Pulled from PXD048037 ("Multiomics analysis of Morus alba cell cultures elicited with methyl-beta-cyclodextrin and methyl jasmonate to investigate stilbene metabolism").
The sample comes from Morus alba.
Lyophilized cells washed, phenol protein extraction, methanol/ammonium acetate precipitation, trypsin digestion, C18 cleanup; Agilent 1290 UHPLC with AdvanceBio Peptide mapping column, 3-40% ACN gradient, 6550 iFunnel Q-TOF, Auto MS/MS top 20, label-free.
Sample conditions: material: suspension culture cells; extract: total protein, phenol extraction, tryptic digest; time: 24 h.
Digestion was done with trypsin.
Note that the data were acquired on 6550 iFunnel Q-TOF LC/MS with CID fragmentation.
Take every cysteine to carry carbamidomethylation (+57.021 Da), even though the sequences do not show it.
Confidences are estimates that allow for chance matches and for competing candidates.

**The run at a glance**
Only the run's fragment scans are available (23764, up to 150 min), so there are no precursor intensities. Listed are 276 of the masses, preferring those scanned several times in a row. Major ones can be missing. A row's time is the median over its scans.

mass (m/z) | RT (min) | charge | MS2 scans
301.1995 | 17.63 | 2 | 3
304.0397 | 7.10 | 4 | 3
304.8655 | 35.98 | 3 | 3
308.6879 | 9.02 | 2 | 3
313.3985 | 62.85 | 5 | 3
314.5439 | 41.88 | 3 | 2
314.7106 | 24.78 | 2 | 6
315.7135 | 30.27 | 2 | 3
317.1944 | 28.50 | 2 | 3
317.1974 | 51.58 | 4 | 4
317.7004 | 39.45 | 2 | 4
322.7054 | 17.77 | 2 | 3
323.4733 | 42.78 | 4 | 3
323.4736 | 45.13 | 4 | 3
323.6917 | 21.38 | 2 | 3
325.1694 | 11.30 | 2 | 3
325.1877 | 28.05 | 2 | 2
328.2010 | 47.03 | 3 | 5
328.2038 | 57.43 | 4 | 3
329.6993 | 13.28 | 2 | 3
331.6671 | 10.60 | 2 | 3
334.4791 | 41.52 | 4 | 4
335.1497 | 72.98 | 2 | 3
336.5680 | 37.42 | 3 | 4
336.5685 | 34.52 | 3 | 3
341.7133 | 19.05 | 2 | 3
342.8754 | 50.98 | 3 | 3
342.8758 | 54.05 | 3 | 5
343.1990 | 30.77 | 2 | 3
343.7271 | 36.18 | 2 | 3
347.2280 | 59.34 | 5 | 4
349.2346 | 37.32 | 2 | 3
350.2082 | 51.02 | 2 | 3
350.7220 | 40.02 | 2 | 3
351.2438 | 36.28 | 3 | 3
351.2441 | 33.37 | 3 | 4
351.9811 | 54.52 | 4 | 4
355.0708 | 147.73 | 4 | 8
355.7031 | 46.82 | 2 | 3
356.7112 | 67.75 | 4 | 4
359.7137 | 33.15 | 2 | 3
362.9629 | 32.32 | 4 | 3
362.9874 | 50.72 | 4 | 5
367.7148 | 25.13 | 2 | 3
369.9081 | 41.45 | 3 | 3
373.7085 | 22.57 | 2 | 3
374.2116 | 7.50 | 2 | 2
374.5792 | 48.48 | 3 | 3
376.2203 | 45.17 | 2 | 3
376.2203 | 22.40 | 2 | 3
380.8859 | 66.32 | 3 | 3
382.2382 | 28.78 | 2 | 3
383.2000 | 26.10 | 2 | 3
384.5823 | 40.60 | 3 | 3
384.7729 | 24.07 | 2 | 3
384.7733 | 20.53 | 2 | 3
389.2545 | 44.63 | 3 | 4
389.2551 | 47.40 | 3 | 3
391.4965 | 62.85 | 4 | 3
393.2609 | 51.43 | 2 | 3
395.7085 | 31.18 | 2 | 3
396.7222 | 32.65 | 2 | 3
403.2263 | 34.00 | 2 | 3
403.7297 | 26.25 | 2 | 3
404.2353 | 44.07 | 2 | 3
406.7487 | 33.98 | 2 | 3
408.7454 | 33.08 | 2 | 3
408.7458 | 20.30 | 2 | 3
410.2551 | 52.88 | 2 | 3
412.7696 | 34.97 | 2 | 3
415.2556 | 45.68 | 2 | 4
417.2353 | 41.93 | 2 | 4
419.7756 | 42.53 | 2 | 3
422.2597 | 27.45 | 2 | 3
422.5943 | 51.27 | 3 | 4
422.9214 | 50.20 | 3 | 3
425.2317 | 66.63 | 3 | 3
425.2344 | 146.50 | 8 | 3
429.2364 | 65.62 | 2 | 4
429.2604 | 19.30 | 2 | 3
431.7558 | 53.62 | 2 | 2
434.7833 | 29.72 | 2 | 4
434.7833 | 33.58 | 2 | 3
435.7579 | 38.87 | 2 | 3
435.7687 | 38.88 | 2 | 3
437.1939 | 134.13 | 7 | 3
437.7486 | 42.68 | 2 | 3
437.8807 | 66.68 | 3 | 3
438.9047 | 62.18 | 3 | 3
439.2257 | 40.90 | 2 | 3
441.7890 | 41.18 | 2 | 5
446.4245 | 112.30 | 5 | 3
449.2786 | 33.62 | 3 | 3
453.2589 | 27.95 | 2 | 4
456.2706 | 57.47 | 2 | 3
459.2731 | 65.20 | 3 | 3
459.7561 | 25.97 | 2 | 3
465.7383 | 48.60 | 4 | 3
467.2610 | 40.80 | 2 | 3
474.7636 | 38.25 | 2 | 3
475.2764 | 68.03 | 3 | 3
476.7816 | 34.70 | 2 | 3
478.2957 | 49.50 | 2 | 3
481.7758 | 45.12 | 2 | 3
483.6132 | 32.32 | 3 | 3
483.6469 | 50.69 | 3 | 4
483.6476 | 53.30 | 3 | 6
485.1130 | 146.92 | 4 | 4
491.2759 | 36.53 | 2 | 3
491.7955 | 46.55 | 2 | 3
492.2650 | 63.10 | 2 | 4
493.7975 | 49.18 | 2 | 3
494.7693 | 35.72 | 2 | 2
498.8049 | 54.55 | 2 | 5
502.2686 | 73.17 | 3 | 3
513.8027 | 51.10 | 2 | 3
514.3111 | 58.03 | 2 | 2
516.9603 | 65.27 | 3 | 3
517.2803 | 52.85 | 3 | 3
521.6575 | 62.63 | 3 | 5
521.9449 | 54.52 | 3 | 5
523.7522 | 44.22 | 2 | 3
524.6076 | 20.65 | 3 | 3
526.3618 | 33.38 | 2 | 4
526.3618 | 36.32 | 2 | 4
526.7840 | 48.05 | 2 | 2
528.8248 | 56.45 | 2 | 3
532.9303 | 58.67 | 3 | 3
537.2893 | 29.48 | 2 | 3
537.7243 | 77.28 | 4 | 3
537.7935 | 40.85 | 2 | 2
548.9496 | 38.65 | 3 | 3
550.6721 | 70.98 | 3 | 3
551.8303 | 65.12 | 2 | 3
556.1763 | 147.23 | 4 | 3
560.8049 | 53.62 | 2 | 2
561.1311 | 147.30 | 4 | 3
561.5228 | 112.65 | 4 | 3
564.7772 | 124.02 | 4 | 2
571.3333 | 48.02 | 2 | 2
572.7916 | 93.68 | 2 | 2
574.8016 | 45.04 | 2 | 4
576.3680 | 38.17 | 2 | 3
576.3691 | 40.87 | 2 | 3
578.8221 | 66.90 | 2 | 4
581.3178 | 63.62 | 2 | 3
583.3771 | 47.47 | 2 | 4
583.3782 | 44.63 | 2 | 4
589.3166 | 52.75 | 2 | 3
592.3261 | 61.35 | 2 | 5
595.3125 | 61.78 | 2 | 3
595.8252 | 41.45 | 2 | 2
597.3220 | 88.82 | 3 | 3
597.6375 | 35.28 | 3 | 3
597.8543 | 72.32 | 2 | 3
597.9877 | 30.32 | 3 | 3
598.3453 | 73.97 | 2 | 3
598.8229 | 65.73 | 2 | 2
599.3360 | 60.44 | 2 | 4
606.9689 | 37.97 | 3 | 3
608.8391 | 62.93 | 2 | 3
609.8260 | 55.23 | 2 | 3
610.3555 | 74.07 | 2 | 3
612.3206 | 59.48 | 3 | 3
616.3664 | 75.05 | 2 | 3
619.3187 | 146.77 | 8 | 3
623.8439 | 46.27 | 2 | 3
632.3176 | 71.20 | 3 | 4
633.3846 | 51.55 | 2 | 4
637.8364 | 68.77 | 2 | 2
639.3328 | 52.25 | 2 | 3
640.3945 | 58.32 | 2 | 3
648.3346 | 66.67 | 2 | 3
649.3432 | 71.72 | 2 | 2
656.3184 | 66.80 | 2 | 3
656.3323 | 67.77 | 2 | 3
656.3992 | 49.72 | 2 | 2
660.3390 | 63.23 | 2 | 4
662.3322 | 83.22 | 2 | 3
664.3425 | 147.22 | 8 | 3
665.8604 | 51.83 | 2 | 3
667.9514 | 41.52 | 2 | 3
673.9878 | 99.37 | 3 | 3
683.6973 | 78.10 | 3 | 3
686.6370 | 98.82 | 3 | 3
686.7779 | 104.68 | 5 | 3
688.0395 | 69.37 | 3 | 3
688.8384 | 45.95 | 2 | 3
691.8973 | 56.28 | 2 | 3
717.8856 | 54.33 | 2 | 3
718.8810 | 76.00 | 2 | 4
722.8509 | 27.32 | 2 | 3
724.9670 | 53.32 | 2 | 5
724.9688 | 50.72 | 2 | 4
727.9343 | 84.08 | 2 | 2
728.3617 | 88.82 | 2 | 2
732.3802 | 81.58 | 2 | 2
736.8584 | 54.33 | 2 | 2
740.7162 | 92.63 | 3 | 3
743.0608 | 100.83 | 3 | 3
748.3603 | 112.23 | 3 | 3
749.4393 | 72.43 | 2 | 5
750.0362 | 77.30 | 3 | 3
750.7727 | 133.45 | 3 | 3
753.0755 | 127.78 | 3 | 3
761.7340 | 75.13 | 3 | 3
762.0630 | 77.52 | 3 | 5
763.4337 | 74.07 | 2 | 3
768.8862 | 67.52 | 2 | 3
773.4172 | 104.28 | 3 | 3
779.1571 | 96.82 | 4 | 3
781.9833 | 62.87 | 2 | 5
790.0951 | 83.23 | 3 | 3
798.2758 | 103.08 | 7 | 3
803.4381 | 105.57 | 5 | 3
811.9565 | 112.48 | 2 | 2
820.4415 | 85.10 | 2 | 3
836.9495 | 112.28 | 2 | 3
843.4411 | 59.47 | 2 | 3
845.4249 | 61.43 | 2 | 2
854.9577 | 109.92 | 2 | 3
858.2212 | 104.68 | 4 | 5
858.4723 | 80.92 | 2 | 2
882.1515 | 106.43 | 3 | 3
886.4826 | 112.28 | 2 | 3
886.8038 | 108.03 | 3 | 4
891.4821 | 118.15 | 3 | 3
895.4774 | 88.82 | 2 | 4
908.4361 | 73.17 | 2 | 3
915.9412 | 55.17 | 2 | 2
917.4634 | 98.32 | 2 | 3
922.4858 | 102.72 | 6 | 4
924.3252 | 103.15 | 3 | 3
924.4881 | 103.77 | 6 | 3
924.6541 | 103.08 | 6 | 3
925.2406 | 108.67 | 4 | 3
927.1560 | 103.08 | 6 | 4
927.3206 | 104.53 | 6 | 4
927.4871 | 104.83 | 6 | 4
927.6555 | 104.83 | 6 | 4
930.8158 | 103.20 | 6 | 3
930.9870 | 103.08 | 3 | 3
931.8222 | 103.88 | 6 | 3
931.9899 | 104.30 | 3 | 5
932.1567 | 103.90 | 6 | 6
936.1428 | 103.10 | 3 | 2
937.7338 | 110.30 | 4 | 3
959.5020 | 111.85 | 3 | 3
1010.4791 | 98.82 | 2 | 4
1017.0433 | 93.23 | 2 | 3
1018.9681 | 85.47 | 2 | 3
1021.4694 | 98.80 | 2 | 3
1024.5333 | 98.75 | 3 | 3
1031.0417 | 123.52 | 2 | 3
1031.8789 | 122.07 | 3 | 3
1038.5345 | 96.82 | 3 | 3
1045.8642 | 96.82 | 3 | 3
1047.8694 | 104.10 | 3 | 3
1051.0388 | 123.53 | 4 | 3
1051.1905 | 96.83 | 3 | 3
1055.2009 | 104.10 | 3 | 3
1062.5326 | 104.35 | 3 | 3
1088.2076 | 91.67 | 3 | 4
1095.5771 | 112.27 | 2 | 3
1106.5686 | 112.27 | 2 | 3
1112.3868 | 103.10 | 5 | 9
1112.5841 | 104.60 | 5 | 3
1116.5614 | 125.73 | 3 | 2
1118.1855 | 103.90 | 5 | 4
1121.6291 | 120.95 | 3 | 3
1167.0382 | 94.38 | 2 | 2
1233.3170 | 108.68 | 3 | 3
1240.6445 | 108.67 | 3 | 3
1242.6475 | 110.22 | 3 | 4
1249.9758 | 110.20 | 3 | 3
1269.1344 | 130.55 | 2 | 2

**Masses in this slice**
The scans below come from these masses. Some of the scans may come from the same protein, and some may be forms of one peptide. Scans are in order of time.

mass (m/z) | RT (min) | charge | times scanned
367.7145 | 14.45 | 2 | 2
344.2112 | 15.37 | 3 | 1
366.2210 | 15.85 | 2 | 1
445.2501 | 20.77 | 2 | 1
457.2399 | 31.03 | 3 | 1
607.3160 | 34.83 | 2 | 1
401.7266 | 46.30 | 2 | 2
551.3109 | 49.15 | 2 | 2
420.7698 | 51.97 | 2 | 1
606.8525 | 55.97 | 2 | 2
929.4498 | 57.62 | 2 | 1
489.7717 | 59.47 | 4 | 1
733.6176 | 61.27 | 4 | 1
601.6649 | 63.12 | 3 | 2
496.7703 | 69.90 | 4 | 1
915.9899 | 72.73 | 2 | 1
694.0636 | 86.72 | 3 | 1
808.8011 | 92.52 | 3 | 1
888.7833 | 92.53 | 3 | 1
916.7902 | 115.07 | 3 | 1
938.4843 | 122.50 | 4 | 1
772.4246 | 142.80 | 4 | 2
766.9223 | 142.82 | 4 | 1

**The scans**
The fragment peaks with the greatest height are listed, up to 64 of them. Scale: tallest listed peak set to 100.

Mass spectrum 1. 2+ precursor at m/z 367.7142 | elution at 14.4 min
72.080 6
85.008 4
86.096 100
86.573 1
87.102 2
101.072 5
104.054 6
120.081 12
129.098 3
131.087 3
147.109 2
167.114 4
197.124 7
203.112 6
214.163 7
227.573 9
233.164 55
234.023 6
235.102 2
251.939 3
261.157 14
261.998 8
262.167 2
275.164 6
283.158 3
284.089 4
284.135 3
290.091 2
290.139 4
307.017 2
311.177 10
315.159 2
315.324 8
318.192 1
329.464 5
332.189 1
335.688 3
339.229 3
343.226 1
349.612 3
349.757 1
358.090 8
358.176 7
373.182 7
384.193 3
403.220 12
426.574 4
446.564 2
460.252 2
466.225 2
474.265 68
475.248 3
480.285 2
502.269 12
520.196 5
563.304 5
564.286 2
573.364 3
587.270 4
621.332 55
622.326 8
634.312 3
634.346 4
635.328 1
Best candidate: no confident match

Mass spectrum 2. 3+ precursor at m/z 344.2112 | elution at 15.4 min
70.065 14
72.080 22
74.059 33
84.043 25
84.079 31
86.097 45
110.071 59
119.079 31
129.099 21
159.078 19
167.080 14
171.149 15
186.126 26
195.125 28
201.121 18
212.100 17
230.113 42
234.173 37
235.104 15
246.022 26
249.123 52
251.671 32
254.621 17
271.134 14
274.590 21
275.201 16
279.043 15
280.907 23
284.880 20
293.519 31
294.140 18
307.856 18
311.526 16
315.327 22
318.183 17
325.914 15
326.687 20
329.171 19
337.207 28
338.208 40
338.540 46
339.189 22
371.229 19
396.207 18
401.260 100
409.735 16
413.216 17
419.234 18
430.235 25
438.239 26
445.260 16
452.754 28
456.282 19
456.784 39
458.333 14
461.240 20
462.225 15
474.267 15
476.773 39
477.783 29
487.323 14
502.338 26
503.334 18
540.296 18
Best candidate: TQVTVINKK
Match probability: 0.40
Protein: VWFA domain-containing protein (L484_023908, W9R5A0, Morus notabilis), if the peptide is right
Peak identities: 74.059 -> y1(2+); 502.338 -> y4; 251.671 -> y4(2+); 401.260 -> y7(2+); 230.113 -> b2; 430.235 -> b4; 456.282 -> y8-H2O(2+); 456.784 -> y8-NH3(2+); 212.100 -> b2-H2O; 338.208 -> prec-H2O(3+); 338.540 -> prec-NH3(3+); 72.080 -> V immonium; 84.079 -> K-NH3 immonium; 86.097 -> L/I immonium

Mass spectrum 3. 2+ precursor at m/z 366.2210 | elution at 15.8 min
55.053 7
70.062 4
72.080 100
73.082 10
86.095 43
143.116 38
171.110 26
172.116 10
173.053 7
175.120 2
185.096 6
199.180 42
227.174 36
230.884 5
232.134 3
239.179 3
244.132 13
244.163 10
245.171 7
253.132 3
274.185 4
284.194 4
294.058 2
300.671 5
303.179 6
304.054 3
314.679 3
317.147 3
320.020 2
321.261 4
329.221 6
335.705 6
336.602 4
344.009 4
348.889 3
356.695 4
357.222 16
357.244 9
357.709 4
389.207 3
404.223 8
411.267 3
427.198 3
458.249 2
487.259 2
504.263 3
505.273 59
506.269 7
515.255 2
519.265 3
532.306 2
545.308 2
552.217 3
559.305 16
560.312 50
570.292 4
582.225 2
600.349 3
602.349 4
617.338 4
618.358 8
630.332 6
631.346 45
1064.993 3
Best candidate: LLTTGAR
Match probability: 0.90
Protein: 40S ribosomal protein S5 (L484_012437, W9RQK6, Morus notabilis)
Peak identities: 175.120 -> y1; 303.179 -> y3; 404.223 -> y4; 505.273 -> y5; 618.358 -> y6; 227.174 -> b2; 487.259 -> y5-H2O; 244.132 -> y5-H2O(2+); 600.349 -> y6-H2O; 300.671 -> y6-H2O(2+); 411.267 -> b4-H2O; 199.180 -> a2; 357.222 -> prec-H2O(2+); 357.709 -> prec-NH3(2+); 86.095 -> L/I immonium

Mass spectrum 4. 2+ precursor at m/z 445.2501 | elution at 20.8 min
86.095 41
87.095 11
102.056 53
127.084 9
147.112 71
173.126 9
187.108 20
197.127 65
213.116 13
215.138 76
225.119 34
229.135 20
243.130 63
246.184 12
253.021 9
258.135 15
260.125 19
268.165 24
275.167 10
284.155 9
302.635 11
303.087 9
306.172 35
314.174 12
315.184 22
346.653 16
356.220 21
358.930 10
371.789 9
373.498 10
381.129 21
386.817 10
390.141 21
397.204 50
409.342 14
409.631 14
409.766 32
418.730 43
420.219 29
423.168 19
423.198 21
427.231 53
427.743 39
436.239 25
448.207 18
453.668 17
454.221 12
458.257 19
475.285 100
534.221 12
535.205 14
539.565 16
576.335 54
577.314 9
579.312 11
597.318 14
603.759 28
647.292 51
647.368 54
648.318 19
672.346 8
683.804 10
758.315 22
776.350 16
Best candidate: ELATSIQK
Match probability: 0.40
Protein: Malate dehydrogenase (L484_016089, W9RYI8, Morus notabilis), if the peptide is right
Peak identities: 147.112 -> y1; 275.167 -> y2; 475.285 -> y4; 576.335 -> y5; 647.368 -> y6; 243.130 -> b2; 314.174 -> b3; 458.257 -> y4-NH3; 315.184 -> y6-H2O(2+); 225.119 -> b2-H2O; 397.204 -> b4-H2O; 597.318 -> b6-H2O; 102.056 -> a1; 215.138 -> a2; 436.239 -> prec-H2O(2+); 260.125 -> int. ATS; 86.095 -> L/I immonium

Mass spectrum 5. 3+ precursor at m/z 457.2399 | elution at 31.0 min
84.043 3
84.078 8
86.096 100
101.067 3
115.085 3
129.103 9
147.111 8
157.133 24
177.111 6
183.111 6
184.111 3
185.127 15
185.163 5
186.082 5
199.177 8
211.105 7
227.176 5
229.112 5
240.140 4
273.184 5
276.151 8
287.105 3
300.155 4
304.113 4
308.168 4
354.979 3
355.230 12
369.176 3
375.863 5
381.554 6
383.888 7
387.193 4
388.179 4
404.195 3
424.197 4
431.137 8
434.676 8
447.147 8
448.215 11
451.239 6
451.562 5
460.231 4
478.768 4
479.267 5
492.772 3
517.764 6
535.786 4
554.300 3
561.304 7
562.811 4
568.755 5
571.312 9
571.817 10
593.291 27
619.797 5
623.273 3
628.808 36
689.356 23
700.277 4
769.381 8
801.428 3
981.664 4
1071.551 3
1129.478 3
Best candidate: LADSTIHDLQEK
Match probability: 0.99
Protein: ferroxidase (L484_022224, W9R035, Morus notabilis)
Peak identities: 147.111 -> y1; 276.151 -> y2; 769.381 -> y6; 535.786 -> y9(2+); 593.291 -> y10(2+); 628.808 -> y11(2+); 185.127 -> b2; 300.155 -> b3; 387.193 -> b4; 129.103 -> y1-H2O; 619.797 -> y11-H2O(2+); 369.176 -> b4-H2O; 157.133 -> a2; 451.239 -> prec-H2O(3+); 451.562 -> prec-NH3(3+); 304.113 -> int. DST; 84.043 -> E-H2O immonium; 86.096 -> L/I immonium

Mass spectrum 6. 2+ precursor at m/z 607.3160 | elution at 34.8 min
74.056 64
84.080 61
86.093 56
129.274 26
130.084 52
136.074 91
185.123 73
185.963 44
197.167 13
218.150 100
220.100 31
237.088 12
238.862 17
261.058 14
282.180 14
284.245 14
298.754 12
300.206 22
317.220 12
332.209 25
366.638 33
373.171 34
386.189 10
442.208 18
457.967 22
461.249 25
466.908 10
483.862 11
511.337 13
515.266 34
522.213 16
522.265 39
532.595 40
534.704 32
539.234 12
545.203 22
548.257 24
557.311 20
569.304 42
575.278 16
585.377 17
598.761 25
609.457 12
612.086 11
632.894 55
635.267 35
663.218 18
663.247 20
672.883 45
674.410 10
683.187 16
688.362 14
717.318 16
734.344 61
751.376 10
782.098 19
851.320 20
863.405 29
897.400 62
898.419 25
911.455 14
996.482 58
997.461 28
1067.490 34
Best candidate: DRESFVYVAK
Match probability: 0.90
Protein: 14-3-3-like protein D (L484_004812, W9RKB8, Morus notabilis)
Peak identities: 218.150 -> y2; 317.220 -> y3; 635.267 -> b5; 734.344 -> b6; 897.400 -> b7; 996.482 -> b8; 130.084 -> y1-NH3; 717.318 -> b6-NH3; 84.080 -> K-NH3 immonium; 136.074 -> Y immonium

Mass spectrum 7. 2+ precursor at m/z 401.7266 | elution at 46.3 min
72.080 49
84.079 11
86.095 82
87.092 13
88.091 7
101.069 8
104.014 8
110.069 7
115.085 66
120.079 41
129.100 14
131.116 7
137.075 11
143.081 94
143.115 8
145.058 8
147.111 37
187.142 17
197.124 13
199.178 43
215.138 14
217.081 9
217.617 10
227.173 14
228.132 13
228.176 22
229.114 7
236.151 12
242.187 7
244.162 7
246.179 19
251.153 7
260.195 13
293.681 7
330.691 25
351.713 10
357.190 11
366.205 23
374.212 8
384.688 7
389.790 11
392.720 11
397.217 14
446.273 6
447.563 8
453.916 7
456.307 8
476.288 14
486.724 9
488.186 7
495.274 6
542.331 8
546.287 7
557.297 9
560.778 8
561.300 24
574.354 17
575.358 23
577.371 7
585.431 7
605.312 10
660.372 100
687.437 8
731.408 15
Best candidate: AAVDWLK
Match probability: 0.99
Protein: Protein usf (L484_011926, W9QIC5, Morus notabilis)
Peak identities: 147.111 -> y1; 260.195 -> y2; 446.273 -> y3; 561.300 -> y4; 660.372 -> y5; 330.691 -> y5(2+); 731.408 -> y6; 366.205 -> y6(2+); 143.081 -> b2; 129.100 -> y1-H2O; 242.187 -> y2-H2O; 115.085 -> a2; 392.720 -> prec-H2O(2+); 72.080 -> V immonium; 84.079 -> K-NH3 immonium; 86.095 -> L/I immonium

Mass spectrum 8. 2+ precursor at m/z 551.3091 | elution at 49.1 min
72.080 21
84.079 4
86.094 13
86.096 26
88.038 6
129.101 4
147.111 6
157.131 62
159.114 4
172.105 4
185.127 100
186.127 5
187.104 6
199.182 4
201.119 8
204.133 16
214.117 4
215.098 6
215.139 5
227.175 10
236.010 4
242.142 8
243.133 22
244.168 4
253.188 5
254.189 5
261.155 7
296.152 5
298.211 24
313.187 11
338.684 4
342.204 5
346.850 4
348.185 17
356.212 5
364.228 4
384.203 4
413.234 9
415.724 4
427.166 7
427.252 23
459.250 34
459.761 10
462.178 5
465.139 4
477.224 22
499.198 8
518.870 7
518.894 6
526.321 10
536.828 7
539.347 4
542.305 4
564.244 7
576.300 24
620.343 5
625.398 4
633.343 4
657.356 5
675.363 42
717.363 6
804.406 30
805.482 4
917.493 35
Best candidate: ALELVVSENK
Match probability: 0.55
Other contenders: ALLEVVSENK, probability 0.45
Protein: Protein tipD (L484_018941, W9S8Q7, Morus notabilis), if the peptide is right
Peak identities (first sequence): 147.111 -> y1; 261.155 -> y2; 477.224 -> y4; 576.300 -> y5; 675.363 -> y6; 917.493 -> y8; 459.250 -> y8(2+); 185.127 -> b2; 427.252 -> b4; 526.321 -> b5; 625.398 -> b6; 129.101 -> y1-H2O; 657.356 -> y6-H2O; 157.131 -> a2; 542.305 -> prec-H2O(2+); 215.139 -> int. LE-CO; 243.133 -> int. LE; 72.080 -> V immonium; 84.079 -> K-NH3 immonium; 86.096 -> L/I immonium

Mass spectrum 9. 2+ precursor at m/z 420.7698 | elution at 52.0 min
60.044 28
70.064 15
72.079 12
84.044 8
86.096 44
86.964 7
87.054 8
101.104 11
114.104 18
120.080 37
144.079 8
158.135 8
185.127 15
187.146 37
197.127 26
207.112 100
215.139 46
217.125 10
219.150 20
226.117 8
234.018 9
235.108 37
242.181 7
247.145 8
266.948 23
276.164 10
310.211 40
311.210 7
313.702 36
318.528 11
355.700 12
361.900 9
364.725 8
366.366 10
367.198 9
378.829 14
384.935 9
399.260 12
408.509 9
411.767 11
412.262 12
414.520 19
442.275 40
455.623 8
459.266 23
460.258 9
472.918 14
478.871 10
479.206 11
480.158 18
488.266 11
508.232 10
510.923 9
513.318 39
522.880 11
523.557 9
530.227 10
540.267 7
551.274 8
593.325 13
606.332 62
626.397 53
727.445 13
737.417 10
Best candidate: LTLAGLPR
Match probability: 0.95
Protein: Zinc finger CCCH domain-containing protein 37 (L484_023988, W9RB50, Morus notabilis)
Peak identities: 442.275 -> y4; 513.318 -> y5; 626.397 -> y6; 313.702 -> y6(2+); 727.445 -> y7; 215.139 -> b2; 399.260 -> b4; 197.127 -> b2-H2O; 310.211 -> b3-H2O; 187.146 -> a2; 411.767 -> prec-H2O(2+); 70.064 -> P immonium; 86.096 -> L/I immonium

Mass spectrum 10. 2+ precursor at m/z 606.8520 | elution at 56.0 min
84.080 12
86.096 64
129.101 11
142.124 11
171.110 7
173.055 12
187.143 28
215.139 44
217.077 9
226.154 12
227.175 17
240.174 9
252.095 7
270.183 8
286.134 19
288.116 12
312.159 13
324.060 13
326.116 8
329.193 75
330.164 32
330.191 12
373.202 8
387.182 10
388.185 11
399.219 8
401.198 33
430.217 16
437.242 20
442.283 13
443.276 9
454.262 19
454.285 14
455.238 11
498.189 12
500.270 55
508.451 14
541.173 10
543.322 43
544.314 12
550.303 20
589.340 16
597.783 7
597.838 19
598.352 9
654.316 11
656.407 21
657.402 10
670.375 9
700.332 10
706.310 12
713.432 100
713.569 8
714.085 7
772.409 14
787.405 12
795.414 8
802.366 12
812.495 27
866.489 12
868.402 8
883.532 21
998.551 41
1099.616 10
Best candidate: LTDAVGLTLGPR
Match probability: 0.99
Protein: RuBisCO large subunit-binding protein subunit alpha (L484_007494, W9SAI5, Morus notabilis)
Peak identities: 329.193 -> y3; 442.283 -> y4; 543.322 -> y5; 656.407 -> y6; 713.432 -> y7; 812.495 -> y8; 883.532 -> y9; 998.551 -> y10; 1099.616 -> y11; 550.303 -> y11(2+); 215.139 -> b2; 330.164 -> b3; 401.198 -> b4; 500.270 -> b5; 670.375 -> b7; 312.159 -> b3-H2O; 866.489 -> b9-H2O; 187.143 -> a2; 597.838 -> prec-H2O(2+); 171.110 -> int. AV; 288.116 -> int. TDA; 86.096 -> L/I immonium

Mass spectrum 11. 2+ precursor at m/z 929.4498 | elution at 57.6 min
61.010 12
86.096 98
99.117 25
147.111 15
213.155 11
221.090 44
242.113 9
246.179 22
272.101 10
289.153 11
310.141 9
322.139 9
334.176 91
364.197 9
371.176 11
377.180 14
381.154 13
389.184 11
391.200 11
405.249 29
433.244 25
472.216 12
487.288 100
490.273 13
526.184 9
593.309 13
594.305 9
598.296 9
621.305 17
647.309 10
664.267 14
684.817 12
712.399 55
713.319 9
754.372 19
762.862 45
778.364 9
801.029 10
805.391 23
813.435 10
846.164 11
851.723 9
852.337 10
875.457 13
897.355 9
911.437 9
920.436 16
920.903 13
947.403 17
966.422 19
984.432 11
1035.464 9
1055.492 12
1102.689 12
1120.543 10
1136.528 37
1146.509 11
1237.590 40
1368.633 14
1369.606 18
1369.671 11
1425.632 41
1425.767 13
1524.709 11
Best candidate: GYIVGMTTCYPQPGSVK
Match probability: 0.99
Protein: Stress up-regulated Nod 19 protein (L484_011610, W9RAG4, Morus notabilis)
Peak identities: 147.111 -> y1; 246.179 -> y2; 487.288 -> y5; 712.399 -> y7; 875.457 -> y8; 1136.528 -> y10; 1237.590 -> y11; 1368.633 -> y12; 684.817 -> y12(2+); 1425.632 -> y13; 713.319 -> y13(2+); 1524.709 -> y14; 762.862 -> y14(2+); 221.090 -> b2; 334.176 -> b3; 433.244 -> b4; 490.273 -> b5; 621.305 -> b6; 1146.509 -> b10; 805.391 -> b8-H2O; 405.249 -> a4; 593.309 -> a6; 920.436 -> prec-H2O(2+); 242.113 -> int. PGS; 389.184 -> int. YPQ; 86.096 -> L/I immonium

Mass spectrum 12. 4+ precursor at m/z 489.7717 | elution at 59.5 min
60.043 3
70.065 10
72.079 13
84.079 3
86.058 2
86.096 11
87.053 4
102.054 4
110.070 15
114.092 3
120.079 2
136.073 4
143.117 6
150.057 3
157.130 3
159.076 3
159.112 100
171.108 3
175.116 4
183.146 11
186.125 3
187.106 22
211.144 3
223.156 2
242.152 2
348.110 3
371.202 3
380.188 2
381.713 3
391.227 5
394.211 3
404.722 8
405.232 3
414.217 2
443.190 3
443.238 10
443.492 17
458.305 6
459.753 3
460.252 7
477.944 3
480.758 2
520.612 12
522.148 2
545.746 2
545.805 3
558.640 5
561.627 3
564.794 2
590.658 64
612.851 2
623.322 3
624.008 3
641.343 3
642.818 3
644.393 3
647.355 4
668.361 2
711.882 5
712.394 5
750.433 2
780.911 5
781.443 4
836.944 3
Best candidate: SVPLHEVYLHHWALVR
Match probability: 0.99
Protein: a variant or close relative of Stress up-regulated Nod 19 protein (L484_011610, W9RAG4, Morus notabilis)
Peak identities: 175.116 -> y1; 458.305 -> y4; 644.393 -> y5; 781.443 -> y6; 391.227 -> y6(2+); 459.753 -> y7(2+); 647.355 -> y10(2+); 711.882 -> y11(2+); 520.612 -> y12(3+); 836.944 -> y13(2+); 590.658 -> y14(3+); 187.106 -> b2; 381.713 -> b7(2+); 561.627 -> b14(3+); 60.043 -> a1; 159.112 -> a2; 183.146 -> int. PL-CO; 211.144 -> int. PL; 371.202 -> int. WAL; 380.188 -> int. LHE; 70.065 -> P immonium; 72.079 -> V immonium; 86.096 -> L/I immonium; 102.054 -> E immonium; 110.070 -> H immonium; 136.073 -> Y immonium

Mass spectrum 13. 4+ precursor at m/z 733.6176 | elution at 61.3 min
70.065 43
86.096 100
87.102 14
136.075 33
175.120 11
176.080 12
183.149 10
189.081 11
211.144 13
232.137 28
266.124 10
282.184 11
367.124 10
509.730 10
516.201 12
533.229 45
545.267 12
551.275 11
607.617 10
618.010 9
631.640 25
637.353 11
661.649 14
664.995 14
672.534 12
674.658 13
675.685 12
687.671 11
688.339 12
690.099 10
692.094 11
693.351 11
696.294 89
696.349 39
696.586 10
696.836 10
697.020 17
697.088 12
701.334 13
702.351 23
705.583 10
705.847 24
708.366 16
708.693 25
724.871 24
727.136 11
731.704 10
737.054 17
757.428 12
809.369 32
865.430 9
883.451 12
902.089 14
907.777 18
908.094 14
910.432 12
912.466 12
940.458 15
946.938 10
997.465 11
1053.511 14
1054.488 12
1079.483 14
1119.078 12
Best candidate: IPAGGYVVYGVAHQHTGGIGSTLYGEDGR
Match probability: 0.90
Protein: a variant or close relative of Stress up-regulated Nod 19 protein (L484_011610, W9RAG4, Morus notabilis)
Peak identities: 175.120 -> y1; 232.137 -> y2; 533.229 -> y5; 696.294 -> y6; 809.369 -> y7; 910.432 -> y8; 997.465 -> y9; 1054.488 -> y10; 907.777 -> y27(3+); 211.144 -> b2; 282.184 -> b3; 757.428 -> b8; 708.366 -> b22(3+); 516.201 -> y5-NH3; 1053.511 -> b22-NH3(2+); 183.149 -> a2; 266.124 -> int. HQ; 70.065 -> P immonium; 86.096 -> L/I immonium; 136.075 -> Y immonium

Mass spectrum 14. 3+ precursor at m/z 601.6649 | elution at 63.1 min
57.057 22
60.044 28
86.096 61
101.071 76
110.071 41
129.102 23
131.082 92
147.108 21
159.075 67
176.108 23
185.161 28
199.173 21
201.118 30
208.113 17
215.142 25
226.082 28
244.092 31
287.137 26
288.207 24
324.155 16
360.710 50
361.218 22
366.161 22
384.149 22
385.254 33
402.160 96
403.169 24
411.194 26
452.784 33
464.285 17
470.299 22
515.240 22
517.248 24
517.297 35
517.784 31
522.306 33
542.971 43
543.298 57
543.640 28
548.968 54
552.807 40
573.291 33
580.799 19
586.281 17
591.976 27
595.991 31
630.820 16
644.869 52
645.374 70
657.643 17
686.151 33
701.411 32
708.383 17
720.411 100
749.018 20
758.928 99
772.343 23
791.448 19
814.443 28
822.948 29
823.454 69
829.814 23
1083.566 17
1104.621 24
Best candidate: SAQDIALAELAPTHPIR
Match probability: 0.99
Protein: 14-3-3 protein 4 (L484_008661, W9RXJ7, Morus notabilis)
Peak identities: 288.207 -> y2; 385.254 -> y3; 522.306 -> y4; 720.411 -> y6; 360.710 -> y6(2+); 791.448 -> y7; 517.297 -> y9(2+); 1104.621 -> y10; 552.807 -> y10(2+); 644.869 -> y12(2+); 701.411 -> y13(2+); 758.928 -> y14(2+); 822.948 -> y15(2+); 548.968 -> y15(3+); 159.075 -> b2; 287.137 -> b3; 402.160 -> b4; 515.240 -> b5; 586.281 -> b6; 1083.566 -> b11; 814.443 -> y15-NH3(2+); 384.149 -> b4-H2O; 60.044 -> a1; 131.082 -> a2; 595.991 -> prec-NH3(3+); 244.092 -> int. QD; 86.096 -> L/I immonium; 101.071 -> Q immonium; 110.071 -> H immonium; 645.374 -> y12(2+) iso1

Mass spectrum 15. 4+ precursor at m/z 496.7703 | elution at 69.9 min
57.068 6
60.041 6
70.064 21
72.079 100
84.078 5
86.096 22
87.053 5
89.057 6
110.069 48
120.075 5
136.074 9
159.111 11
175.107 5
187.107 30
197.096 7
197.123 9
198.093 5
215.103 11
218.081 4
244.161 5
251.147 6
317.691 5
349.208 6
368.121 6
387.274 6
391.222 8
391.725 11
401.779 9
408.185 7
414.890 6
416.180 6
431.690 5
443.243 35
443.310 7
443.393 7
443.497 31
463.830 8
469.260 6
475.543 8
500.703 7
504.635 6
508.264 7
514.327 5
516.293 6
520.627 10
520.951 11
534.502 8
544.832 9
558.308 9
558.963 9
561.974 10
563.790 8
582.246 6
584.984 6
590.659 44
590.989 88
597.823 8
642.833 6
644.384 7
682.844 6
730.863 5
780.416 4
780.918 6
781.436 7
Best candidate: (fo)-SVPLHEVYLHHWALVR
Match probability: 0.35
Other contenders: S(fo)VPLHEVYLHHWALVR, probability 0.20
Protein: a variant or close relative of Stress up-regulated Nod 19 protein (L484_011610, W9RAG4, Morus notabilis), if the peptide is right
Peak identities (first sequence): 387.274 -> y3; 644.384 -> y5; 781.436 -> y6; 391.222 -> y6(2+); 516.293 -> y8(2+); 597.823 -> y9(2+); 780.416 -> y12(2+); 558.308 -> y13(3+); 590.659 -> y14(3+); 443.243 -> y14(4+); 215.103 -> b2; 197.096 -> b2-H2O; 187.107 -> a2; 508.264 -> int. HWAL; 70.064 -> P immonium; 72.079 -> V immonium; 86.096 -> L/I immonium; 110.069 -> H immonium; 136.074 -> Y immonium; 443.497 -> y14(4+) iso1; 590.989 -> y14(3+) iso1; 780.918 -> y12(2+) iso1

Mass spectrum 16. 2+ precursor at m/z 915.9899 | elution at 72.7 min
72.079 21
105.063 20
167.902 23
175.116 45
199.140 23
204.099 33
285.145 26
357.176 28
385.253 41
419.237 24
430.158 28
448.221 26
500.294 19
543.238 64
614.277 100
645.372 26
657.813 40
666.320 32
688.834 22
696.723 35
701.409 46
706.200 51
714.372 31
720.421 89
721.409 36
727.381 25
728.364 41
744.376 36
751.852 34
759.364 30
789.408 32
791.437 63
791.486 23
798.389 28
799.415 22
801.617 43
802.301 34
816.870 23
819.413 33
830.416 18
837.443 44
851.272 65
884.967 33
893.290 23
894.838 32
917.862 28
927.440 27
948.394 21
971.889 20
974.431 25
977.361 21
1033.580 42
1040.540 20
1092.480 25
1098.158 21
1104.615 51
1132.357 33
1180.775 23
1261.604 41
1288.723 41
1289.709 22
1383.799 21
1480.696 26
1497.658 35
Against scan 14, this peptide measures about 27.99 Da heavier. Shared peaks include scan 14's y3, y6, y7, y10 and y13(2+). Shifted by that mass: that scan's b4 to 430.158, b5 to 543.238, b6 to 614.277.
Best candidate: (fo)-SAQDIALAELAPTHPIR
Match probability: 0.60
Other contenders: S(fo)AQDIALAELAPTHPIR, probability 0.20
Protein: 14-3-3 protein 4 (L484_008661, W9RXJ7, Morus notabilis), if the peptide is right
Peak identities (first sequence): 175.116 -> y1; 385.253 -> y3; 720.421 -> y6; 791.437 -> y7; 1033.580 -> y9; 1104.615 -> y10; 1288.723 -> y12; 701.409 -> y13(2+); 430.158 -> b4; 543.238 -> b5; 614.277 -> b6; 798.389 -> b8; 927.440 -> b9; 1040.540 -> b10; 1383.799 -> y13-H2O; 357.176 -> int. QDI

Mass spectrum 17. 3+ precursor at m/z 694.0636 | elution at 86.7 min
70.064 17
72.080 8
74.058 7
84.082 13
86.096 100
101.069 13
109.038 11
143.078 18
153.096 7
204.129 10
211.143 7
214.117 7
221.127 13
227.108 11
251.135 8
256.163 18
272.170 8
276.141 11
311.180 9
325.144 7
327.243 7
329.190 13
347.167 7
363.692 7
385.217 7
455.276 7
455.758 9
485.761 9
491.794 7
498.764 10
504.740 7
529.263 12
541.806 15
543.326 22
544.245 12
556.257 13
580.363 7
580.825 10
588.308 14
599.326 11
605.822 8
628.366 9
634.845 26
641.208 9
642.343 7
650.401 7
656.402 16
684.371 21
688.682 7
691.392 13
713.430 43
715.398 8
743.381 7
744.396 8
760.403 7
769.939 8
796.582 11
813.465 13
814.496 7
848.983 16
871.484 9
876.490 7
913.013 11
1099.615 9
Relative to scan 10, this peptide measures about 867.48 Da heavier. Shared peaks include that scan's y3, y5, y6, y7 and y11.
Best candidate: AALQAGIDKLTDAVGLTLGPR
Match probability: 0.99
Protein: RuBisCO large subunit-binding protein subunit alpha (L484_007494, W9SAI5, Morus notabilis)
Peak identities: 272.170 -> y2; 329.190 -> y3; 543.326 -> y5; 656.402 -> y6; 713.430 -> y7; 1099.615 -> y11; 813.465 -> y16(2+); 848.983 -> y17(2+); 913.013 -> y18(2+); 256.163 -> b3; 541.806 -> b11(2+); 599.326 -> b12(2+); 634.845 -> b13(2+); 684.371 -> b14(2+); 876.490 -> b18(2+); 311.180 -> y3-H2O; 70.064 -> P immonium; 72.080 -> V immonium; 84.082 -> K-NH3 immonium; 86.096 -> L/I immonium

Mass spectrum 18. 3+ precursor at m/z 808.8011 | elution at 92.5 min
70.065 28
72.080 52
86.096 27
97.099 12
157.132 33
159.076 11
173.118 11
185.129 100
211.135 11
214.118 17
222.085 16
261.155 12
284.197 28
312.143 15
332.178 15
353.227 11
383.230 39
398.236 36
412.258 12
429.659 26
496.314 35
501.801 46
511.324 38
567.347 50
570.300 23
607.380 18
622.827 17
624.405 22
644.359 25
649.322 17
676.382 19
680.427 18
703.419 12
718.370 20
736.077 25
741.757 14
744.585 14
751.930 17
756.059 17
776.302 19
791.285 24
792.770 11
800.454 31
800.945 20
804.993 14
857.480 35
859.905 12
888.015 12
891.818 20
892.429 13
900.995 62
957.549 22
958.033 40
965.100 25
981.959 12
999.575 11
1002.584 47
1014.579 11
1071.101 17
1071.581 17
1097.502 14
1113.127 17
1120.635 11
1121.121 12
Best candidate: AIVNLISNPVNSTVPIAAEVFKK
Match probability: 0.90
Protein: Malate dehydrogenase (L484_016089, W9RYI8, Morus notabilis)
Peak identities: 1002.584 -> y9; 501.801 -> y9(2+); 751.930 -> y14(2+); 800.454 -> y15(2+); 857.480 -> y16(2+); 900.995 -> y17(2+); 957.549 -> y18(2+); 1071.101 -> y20(2+); 1120.635 -> y21(2+); 185.129 -> b2; 284.197 -> b3; 398.236 -> b4; 511.324 -> b5; 624.405 -> b6; 703.419 -> y6-H2O; 607.380 -> b6-NH3; 157.132 -> a2; 214.118 -> int. VN; 70.065 -> P immonium; 72.080 -> V immonium; 86.096 -> L/I immonium

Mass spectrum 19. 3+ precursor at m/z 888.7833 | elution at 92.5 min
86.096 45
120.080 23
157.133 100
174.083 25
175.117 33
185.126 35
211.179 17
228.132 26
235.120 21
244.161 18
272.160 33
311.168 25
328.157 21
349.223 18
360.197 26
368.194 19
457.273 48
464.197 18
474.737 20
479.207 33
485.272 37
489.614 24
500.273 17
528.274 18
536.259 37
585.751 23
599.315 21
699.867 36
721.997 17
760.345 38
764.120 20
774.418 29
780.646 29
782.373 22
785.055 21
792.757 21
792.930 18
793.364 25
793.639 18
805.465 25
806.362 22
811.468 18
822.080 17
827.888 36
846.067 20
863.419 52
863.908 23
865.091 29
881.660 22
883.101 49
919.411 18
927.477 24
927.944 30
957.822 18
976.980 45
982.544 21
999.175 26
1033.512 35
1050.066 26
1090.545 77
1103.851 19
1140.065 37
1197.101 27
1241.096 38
Best candidate: ALSNVNIVQAAIGGWHCLAVDDQGR
Match probability: 0.99
Protein: 14-3-3 protein 4 (L484_008661, W9RXJ7, Morus notabilis)
Peak identities: 175.117 -> y1; 360.197 -> y3; 760.345 -> y7; 827.888 -> y15(2+); 863.419 -> y16(2+); 976.980 -> y18(2+); 1033.512 -> y19(2+); 1090.545 -> y20(2+); 1140.065 -> y21(2+); 1197.101 -> y22(2+); 185.126 -> b2; 272.160 -> b3; 485.272 -> b5; 599.315 -> b6; 811.468 -> b8; 368.194 -> b4-H2O; 157.133 -> a2; 244.161 -> a3; 457.273 -> a5; 883.101 -> prec-NH3(3+); 228.132 -> int. NI; 86.096 -> L/I immonium

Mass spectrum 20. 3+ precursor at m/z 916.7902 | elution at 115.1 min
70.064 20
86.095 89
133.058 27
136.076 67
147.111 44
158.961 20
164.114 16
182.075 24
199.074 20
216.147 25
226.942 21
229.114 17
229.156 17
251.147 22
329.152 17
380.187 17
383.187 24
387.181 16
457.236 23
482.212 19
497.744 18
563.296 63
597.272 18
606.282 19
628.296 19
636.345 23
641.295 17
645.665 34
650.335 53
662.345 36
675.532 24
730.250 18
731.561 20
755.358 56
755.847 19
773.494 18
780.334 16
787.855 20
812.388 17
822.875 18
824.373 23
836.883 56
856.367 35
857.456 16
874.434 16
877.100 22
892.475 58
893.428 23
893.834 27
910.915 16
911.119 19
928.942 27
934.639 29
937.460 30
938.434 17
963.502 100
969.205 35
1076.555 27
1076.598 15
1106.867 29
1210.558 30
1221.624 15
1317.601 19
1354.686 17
Best candidate: IHESLDELGTDLADYIAELSETSVK
Match probability: 0.99
Protein: Probable 6-phosphogluconolactonase (L484_026445, W9QW99, Morus notabilis)
Peak identities: 147.111 -> y1; 563.296 -> y5; 650.335 -> y6; 892.475 -> y8; 963.502 -> y9; 1076.598 -> y10; 1354.686 -> y12; 251.147 -> b2; 380.187 -> b3; 824.373 -> b7; 937.460 -> b8; 497.744 -> b9(2+); 1210.558 -> b11; 755.358 -> b14(2+); 836.883 -> b15(2+); 893.428 -> b16(2+); 928.942 -> b17(2+); 229.156 -> y2-NH3; 1221.624 -> y11-H2O; 911.119 -> prec-NH3(3+); 86.095 -> L/I immonium; 136.076 -> Y immonium

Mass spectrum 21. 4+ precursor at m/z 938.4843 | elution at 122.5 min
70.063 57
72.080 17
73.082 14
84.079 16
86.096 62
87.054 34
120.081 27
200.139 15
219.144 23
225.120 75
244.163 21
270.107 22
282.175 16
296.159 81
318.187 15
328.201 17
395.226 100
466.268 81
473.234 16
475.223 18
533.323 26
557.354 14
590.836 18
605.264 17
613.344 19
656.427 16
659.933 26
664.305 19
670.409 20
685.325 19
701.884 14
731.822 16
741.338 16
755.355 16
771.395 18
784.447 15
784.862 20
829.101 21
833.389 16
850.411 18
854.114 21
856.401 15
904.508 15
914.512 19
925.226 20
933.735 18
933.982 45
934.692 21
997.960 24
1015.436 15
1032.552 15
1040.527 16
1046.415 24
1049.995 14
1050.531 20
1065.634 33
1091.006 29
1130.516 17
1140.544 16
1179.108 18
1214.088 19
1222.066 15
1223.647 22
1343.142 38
Best candidate: unassigned

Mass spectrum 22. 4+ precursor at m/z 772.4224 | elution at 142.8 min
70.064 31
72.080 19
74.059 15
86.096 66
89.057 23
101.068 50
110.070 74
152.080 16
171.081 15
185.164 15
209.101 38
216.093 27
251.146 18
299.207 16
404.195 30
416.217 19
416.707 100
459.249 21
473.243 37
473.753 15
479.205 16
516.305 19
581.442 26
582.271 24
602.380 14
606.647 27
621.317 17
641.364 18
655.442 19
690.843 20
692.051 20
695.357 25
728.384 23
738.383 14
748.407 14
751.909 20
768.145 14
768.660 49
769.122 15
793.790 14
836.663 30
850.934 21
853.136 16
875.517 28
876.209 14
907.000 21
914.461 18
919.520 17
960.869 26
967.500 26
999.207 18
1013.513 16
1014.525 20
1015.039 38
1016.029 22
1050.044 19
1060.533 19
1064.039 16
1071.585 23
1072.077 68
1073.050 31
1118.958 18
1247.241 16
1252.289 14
Best candidate: not identified

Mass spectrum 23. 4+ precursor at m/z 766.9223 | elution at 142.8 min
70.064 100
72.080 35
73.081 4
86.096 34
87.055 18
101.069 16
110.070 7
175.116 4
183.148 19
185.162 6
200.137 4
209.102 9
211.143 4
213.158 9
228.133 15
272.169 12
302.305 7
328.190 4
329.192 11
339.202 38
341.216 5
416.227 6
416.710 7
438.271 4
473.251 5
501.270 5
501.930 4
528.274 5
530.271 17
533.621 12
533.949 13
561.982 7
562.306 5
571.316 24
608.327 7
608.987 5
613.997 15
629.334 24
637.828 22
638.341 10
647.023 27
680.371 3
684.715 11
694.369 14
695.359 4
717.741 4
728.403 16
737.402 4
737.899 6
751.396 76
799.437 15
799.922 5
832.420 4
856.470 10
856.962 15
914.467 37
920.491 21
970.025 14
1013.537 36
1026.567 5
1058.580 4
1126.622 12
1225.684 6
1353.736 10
Best candidate: HAMEIIHLLTDLNPIQVIVDAVVNSGPR
Match probability: 0.99
Protein: 40S ribosomal protein S5 (L484_012437, W9RQK6, Morus notabilis)
Peak identities: 175.116 -> y1; 272.169 -> y2; 329.192 -> y3; 416.227 -> y4; 530.271 -> y5; 629.334 -> y6; 728.403 -> y7; 799.437 -> y8; 914.467 -> y9; 1013.537 -> y10; 1126.622 -> y11; 1225.684 -> y12; 1353.736 -> y13; 209.102 -> b2; 695.359 -> b6; 832.420 -> b7; 416.710 -> b7(2+); 473.251 -> b8(2+); 1058.580 -> b9; 637.828 -> b11(2+); 694.369 -> b12(2+); 751.396 -> b13(2+); 501.270 -> b13(3+); 799.922 -> b14(2+); 533.621 -> b14(3+); 856.470 -> b15(2+); 571.316 -> b15(3+); 920.491 -> b16(2+); 613.997 -> b16(3+); 970.025 -> b17(2+); 647.023 -> b17(3+); 1026.567 -> b18(2+); 684.715 -> b18(3+); 717.741 -> b19(3+); 183.148 -> int. PI-CO; 211.143 -> int. PI; 213.158 -> int. VI; 228.133 -> int. LN; 339.202 -> int. PIQ; 341.216 -> int. IQV; 438.271 -> int. LNPI; 70.064 -> P immonium; 72.080 -> V immonium; 86.096 -> L/I immonium; 87.055 -> N immonium; 101.069 -> Q immonium; 110.070 -> H immonium

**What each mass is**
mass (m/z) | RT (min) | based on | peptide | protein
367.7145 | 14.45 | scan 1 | no label | -
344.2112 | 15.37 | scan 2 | TQVTVINKK (only a guess) | VWFA domain-containing protein (W9R5A0), if the peptide is right
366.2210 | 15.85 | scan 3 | LLTTGAR | 40S ribosomal protein S5 (W9RQK6)
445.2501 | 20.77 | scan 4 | ELATSIQK (only a guess) | Malate dehydrogenase (W9RYI8), if the peptide is right
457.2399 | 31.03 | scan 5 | LADSTIHDLQEK | ferroxidase (W9R035)
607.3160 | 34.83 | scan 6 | DRESFVYVAK | 14-3-3-like protein D (W9RKB8)
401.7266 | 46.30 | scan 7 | AAVDWLK | Protein usf (W9QIC5)
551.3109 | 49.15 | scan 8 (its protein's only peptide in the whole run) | ALELVVSENK (uncertain) | Protein tipD (W9S8Q7), if the peptide is right (rests on one peptide)
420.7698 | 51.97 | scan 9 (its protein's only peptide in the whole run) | LTLAGLPR | Zinc finger CCCH domain-containing protein 37 (W9RB50) (rests on one peptide)
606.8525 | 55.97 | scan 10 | LTDAVGLTLGPR | RuBisCO large subunit-binding protein subunit alpha (W9SAI5)
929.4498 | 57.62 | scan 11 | GYIVGMTTCYPQPGSVK | Stress up-regulated Nod 19 protein (W9RAG4)
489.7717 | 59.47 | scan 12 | SVPLHEVYLHHWALVR | a variant or close relative of Stress up-regulated Nod 19 protein (W9RAG4)
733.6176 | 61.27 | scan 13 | IPAGGYVVYGVAHQHTGGIGSTLYGEDGR | a variant or close relative of Stress up-regulated Nod 19 protein (W9RAG4)
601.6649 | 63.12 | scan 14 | SAQDIALAELAPTHPIR | 14-3-3 protein 4 (W9RXJ7)
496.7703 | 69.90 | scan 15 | (fo)-SVPLHEVYLHHWALVR (only a guess) | a variant or close relative of Stress up-regulated Nod 19 protein (W9RAG4), if the peptide is right
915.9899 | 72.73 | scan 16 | (fo)-SAQDIALAELAPTHPIR (uncertain) | 14-3-3 protein 4 (W9RXJ7), if the peptide is right
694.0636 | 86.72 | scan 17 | AALQAGIDKLTDAVGLTLGPR | RuBisCO large subunit-binding protein subunit alpha (W9SAI5)
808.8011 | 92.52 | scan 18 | AIVNLISNPVNSTVPIAAEVFKK | Malate dehydrogenase (W9RYI8)
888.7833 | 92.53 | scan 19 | ALSNVNIVQAAIGGWHCLAVDDQGR | 14-3-3 protein 4 (W9RXJ7)
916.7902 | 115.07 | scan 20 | IHESLDELGTDLADYIAELSETSVK | Probable 6-phosphogluconolactonase (W9QW99)
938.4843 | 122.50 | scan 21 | no label | -
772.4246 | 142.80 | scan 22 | no label | -
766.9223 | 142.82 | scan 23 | HAMEIIHLLTDLNPIQVIVDAVVNSGPR | 40S ribosomal protein S5 (W9RQK6)

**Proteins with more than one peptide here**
- Scans 3 and 23: 2 peptides of 40S ribosomal protein S5 (L484_012437, W9RQK6, Morus notabilis). These scans cover residues 95-122 and 153-159 of its 204 residues.
- Scans 10 and 17: 2 peptides of RuBisCO large subunit-binding protein subunit alpha (L484_007494, W9SAI5, Morus notabilis). These scans cover residues 58-78 of its 585 residues.
- Scans 11, 12 and 13: 3 peptides of Stress up-regulated Nod 19 protein (L484_011610, W9RAG4, Morus notabilis) or of its close relatives. Scan 15 may belong here too.
- Scans 14 and 19: 2 peptides of 14-3-3 protein 4 (L484_008661, W9RXJ7, Morus notabilis). These scans cover residues 259-275 and 438-462 of its 739 residues. Scan 16 may belong here too.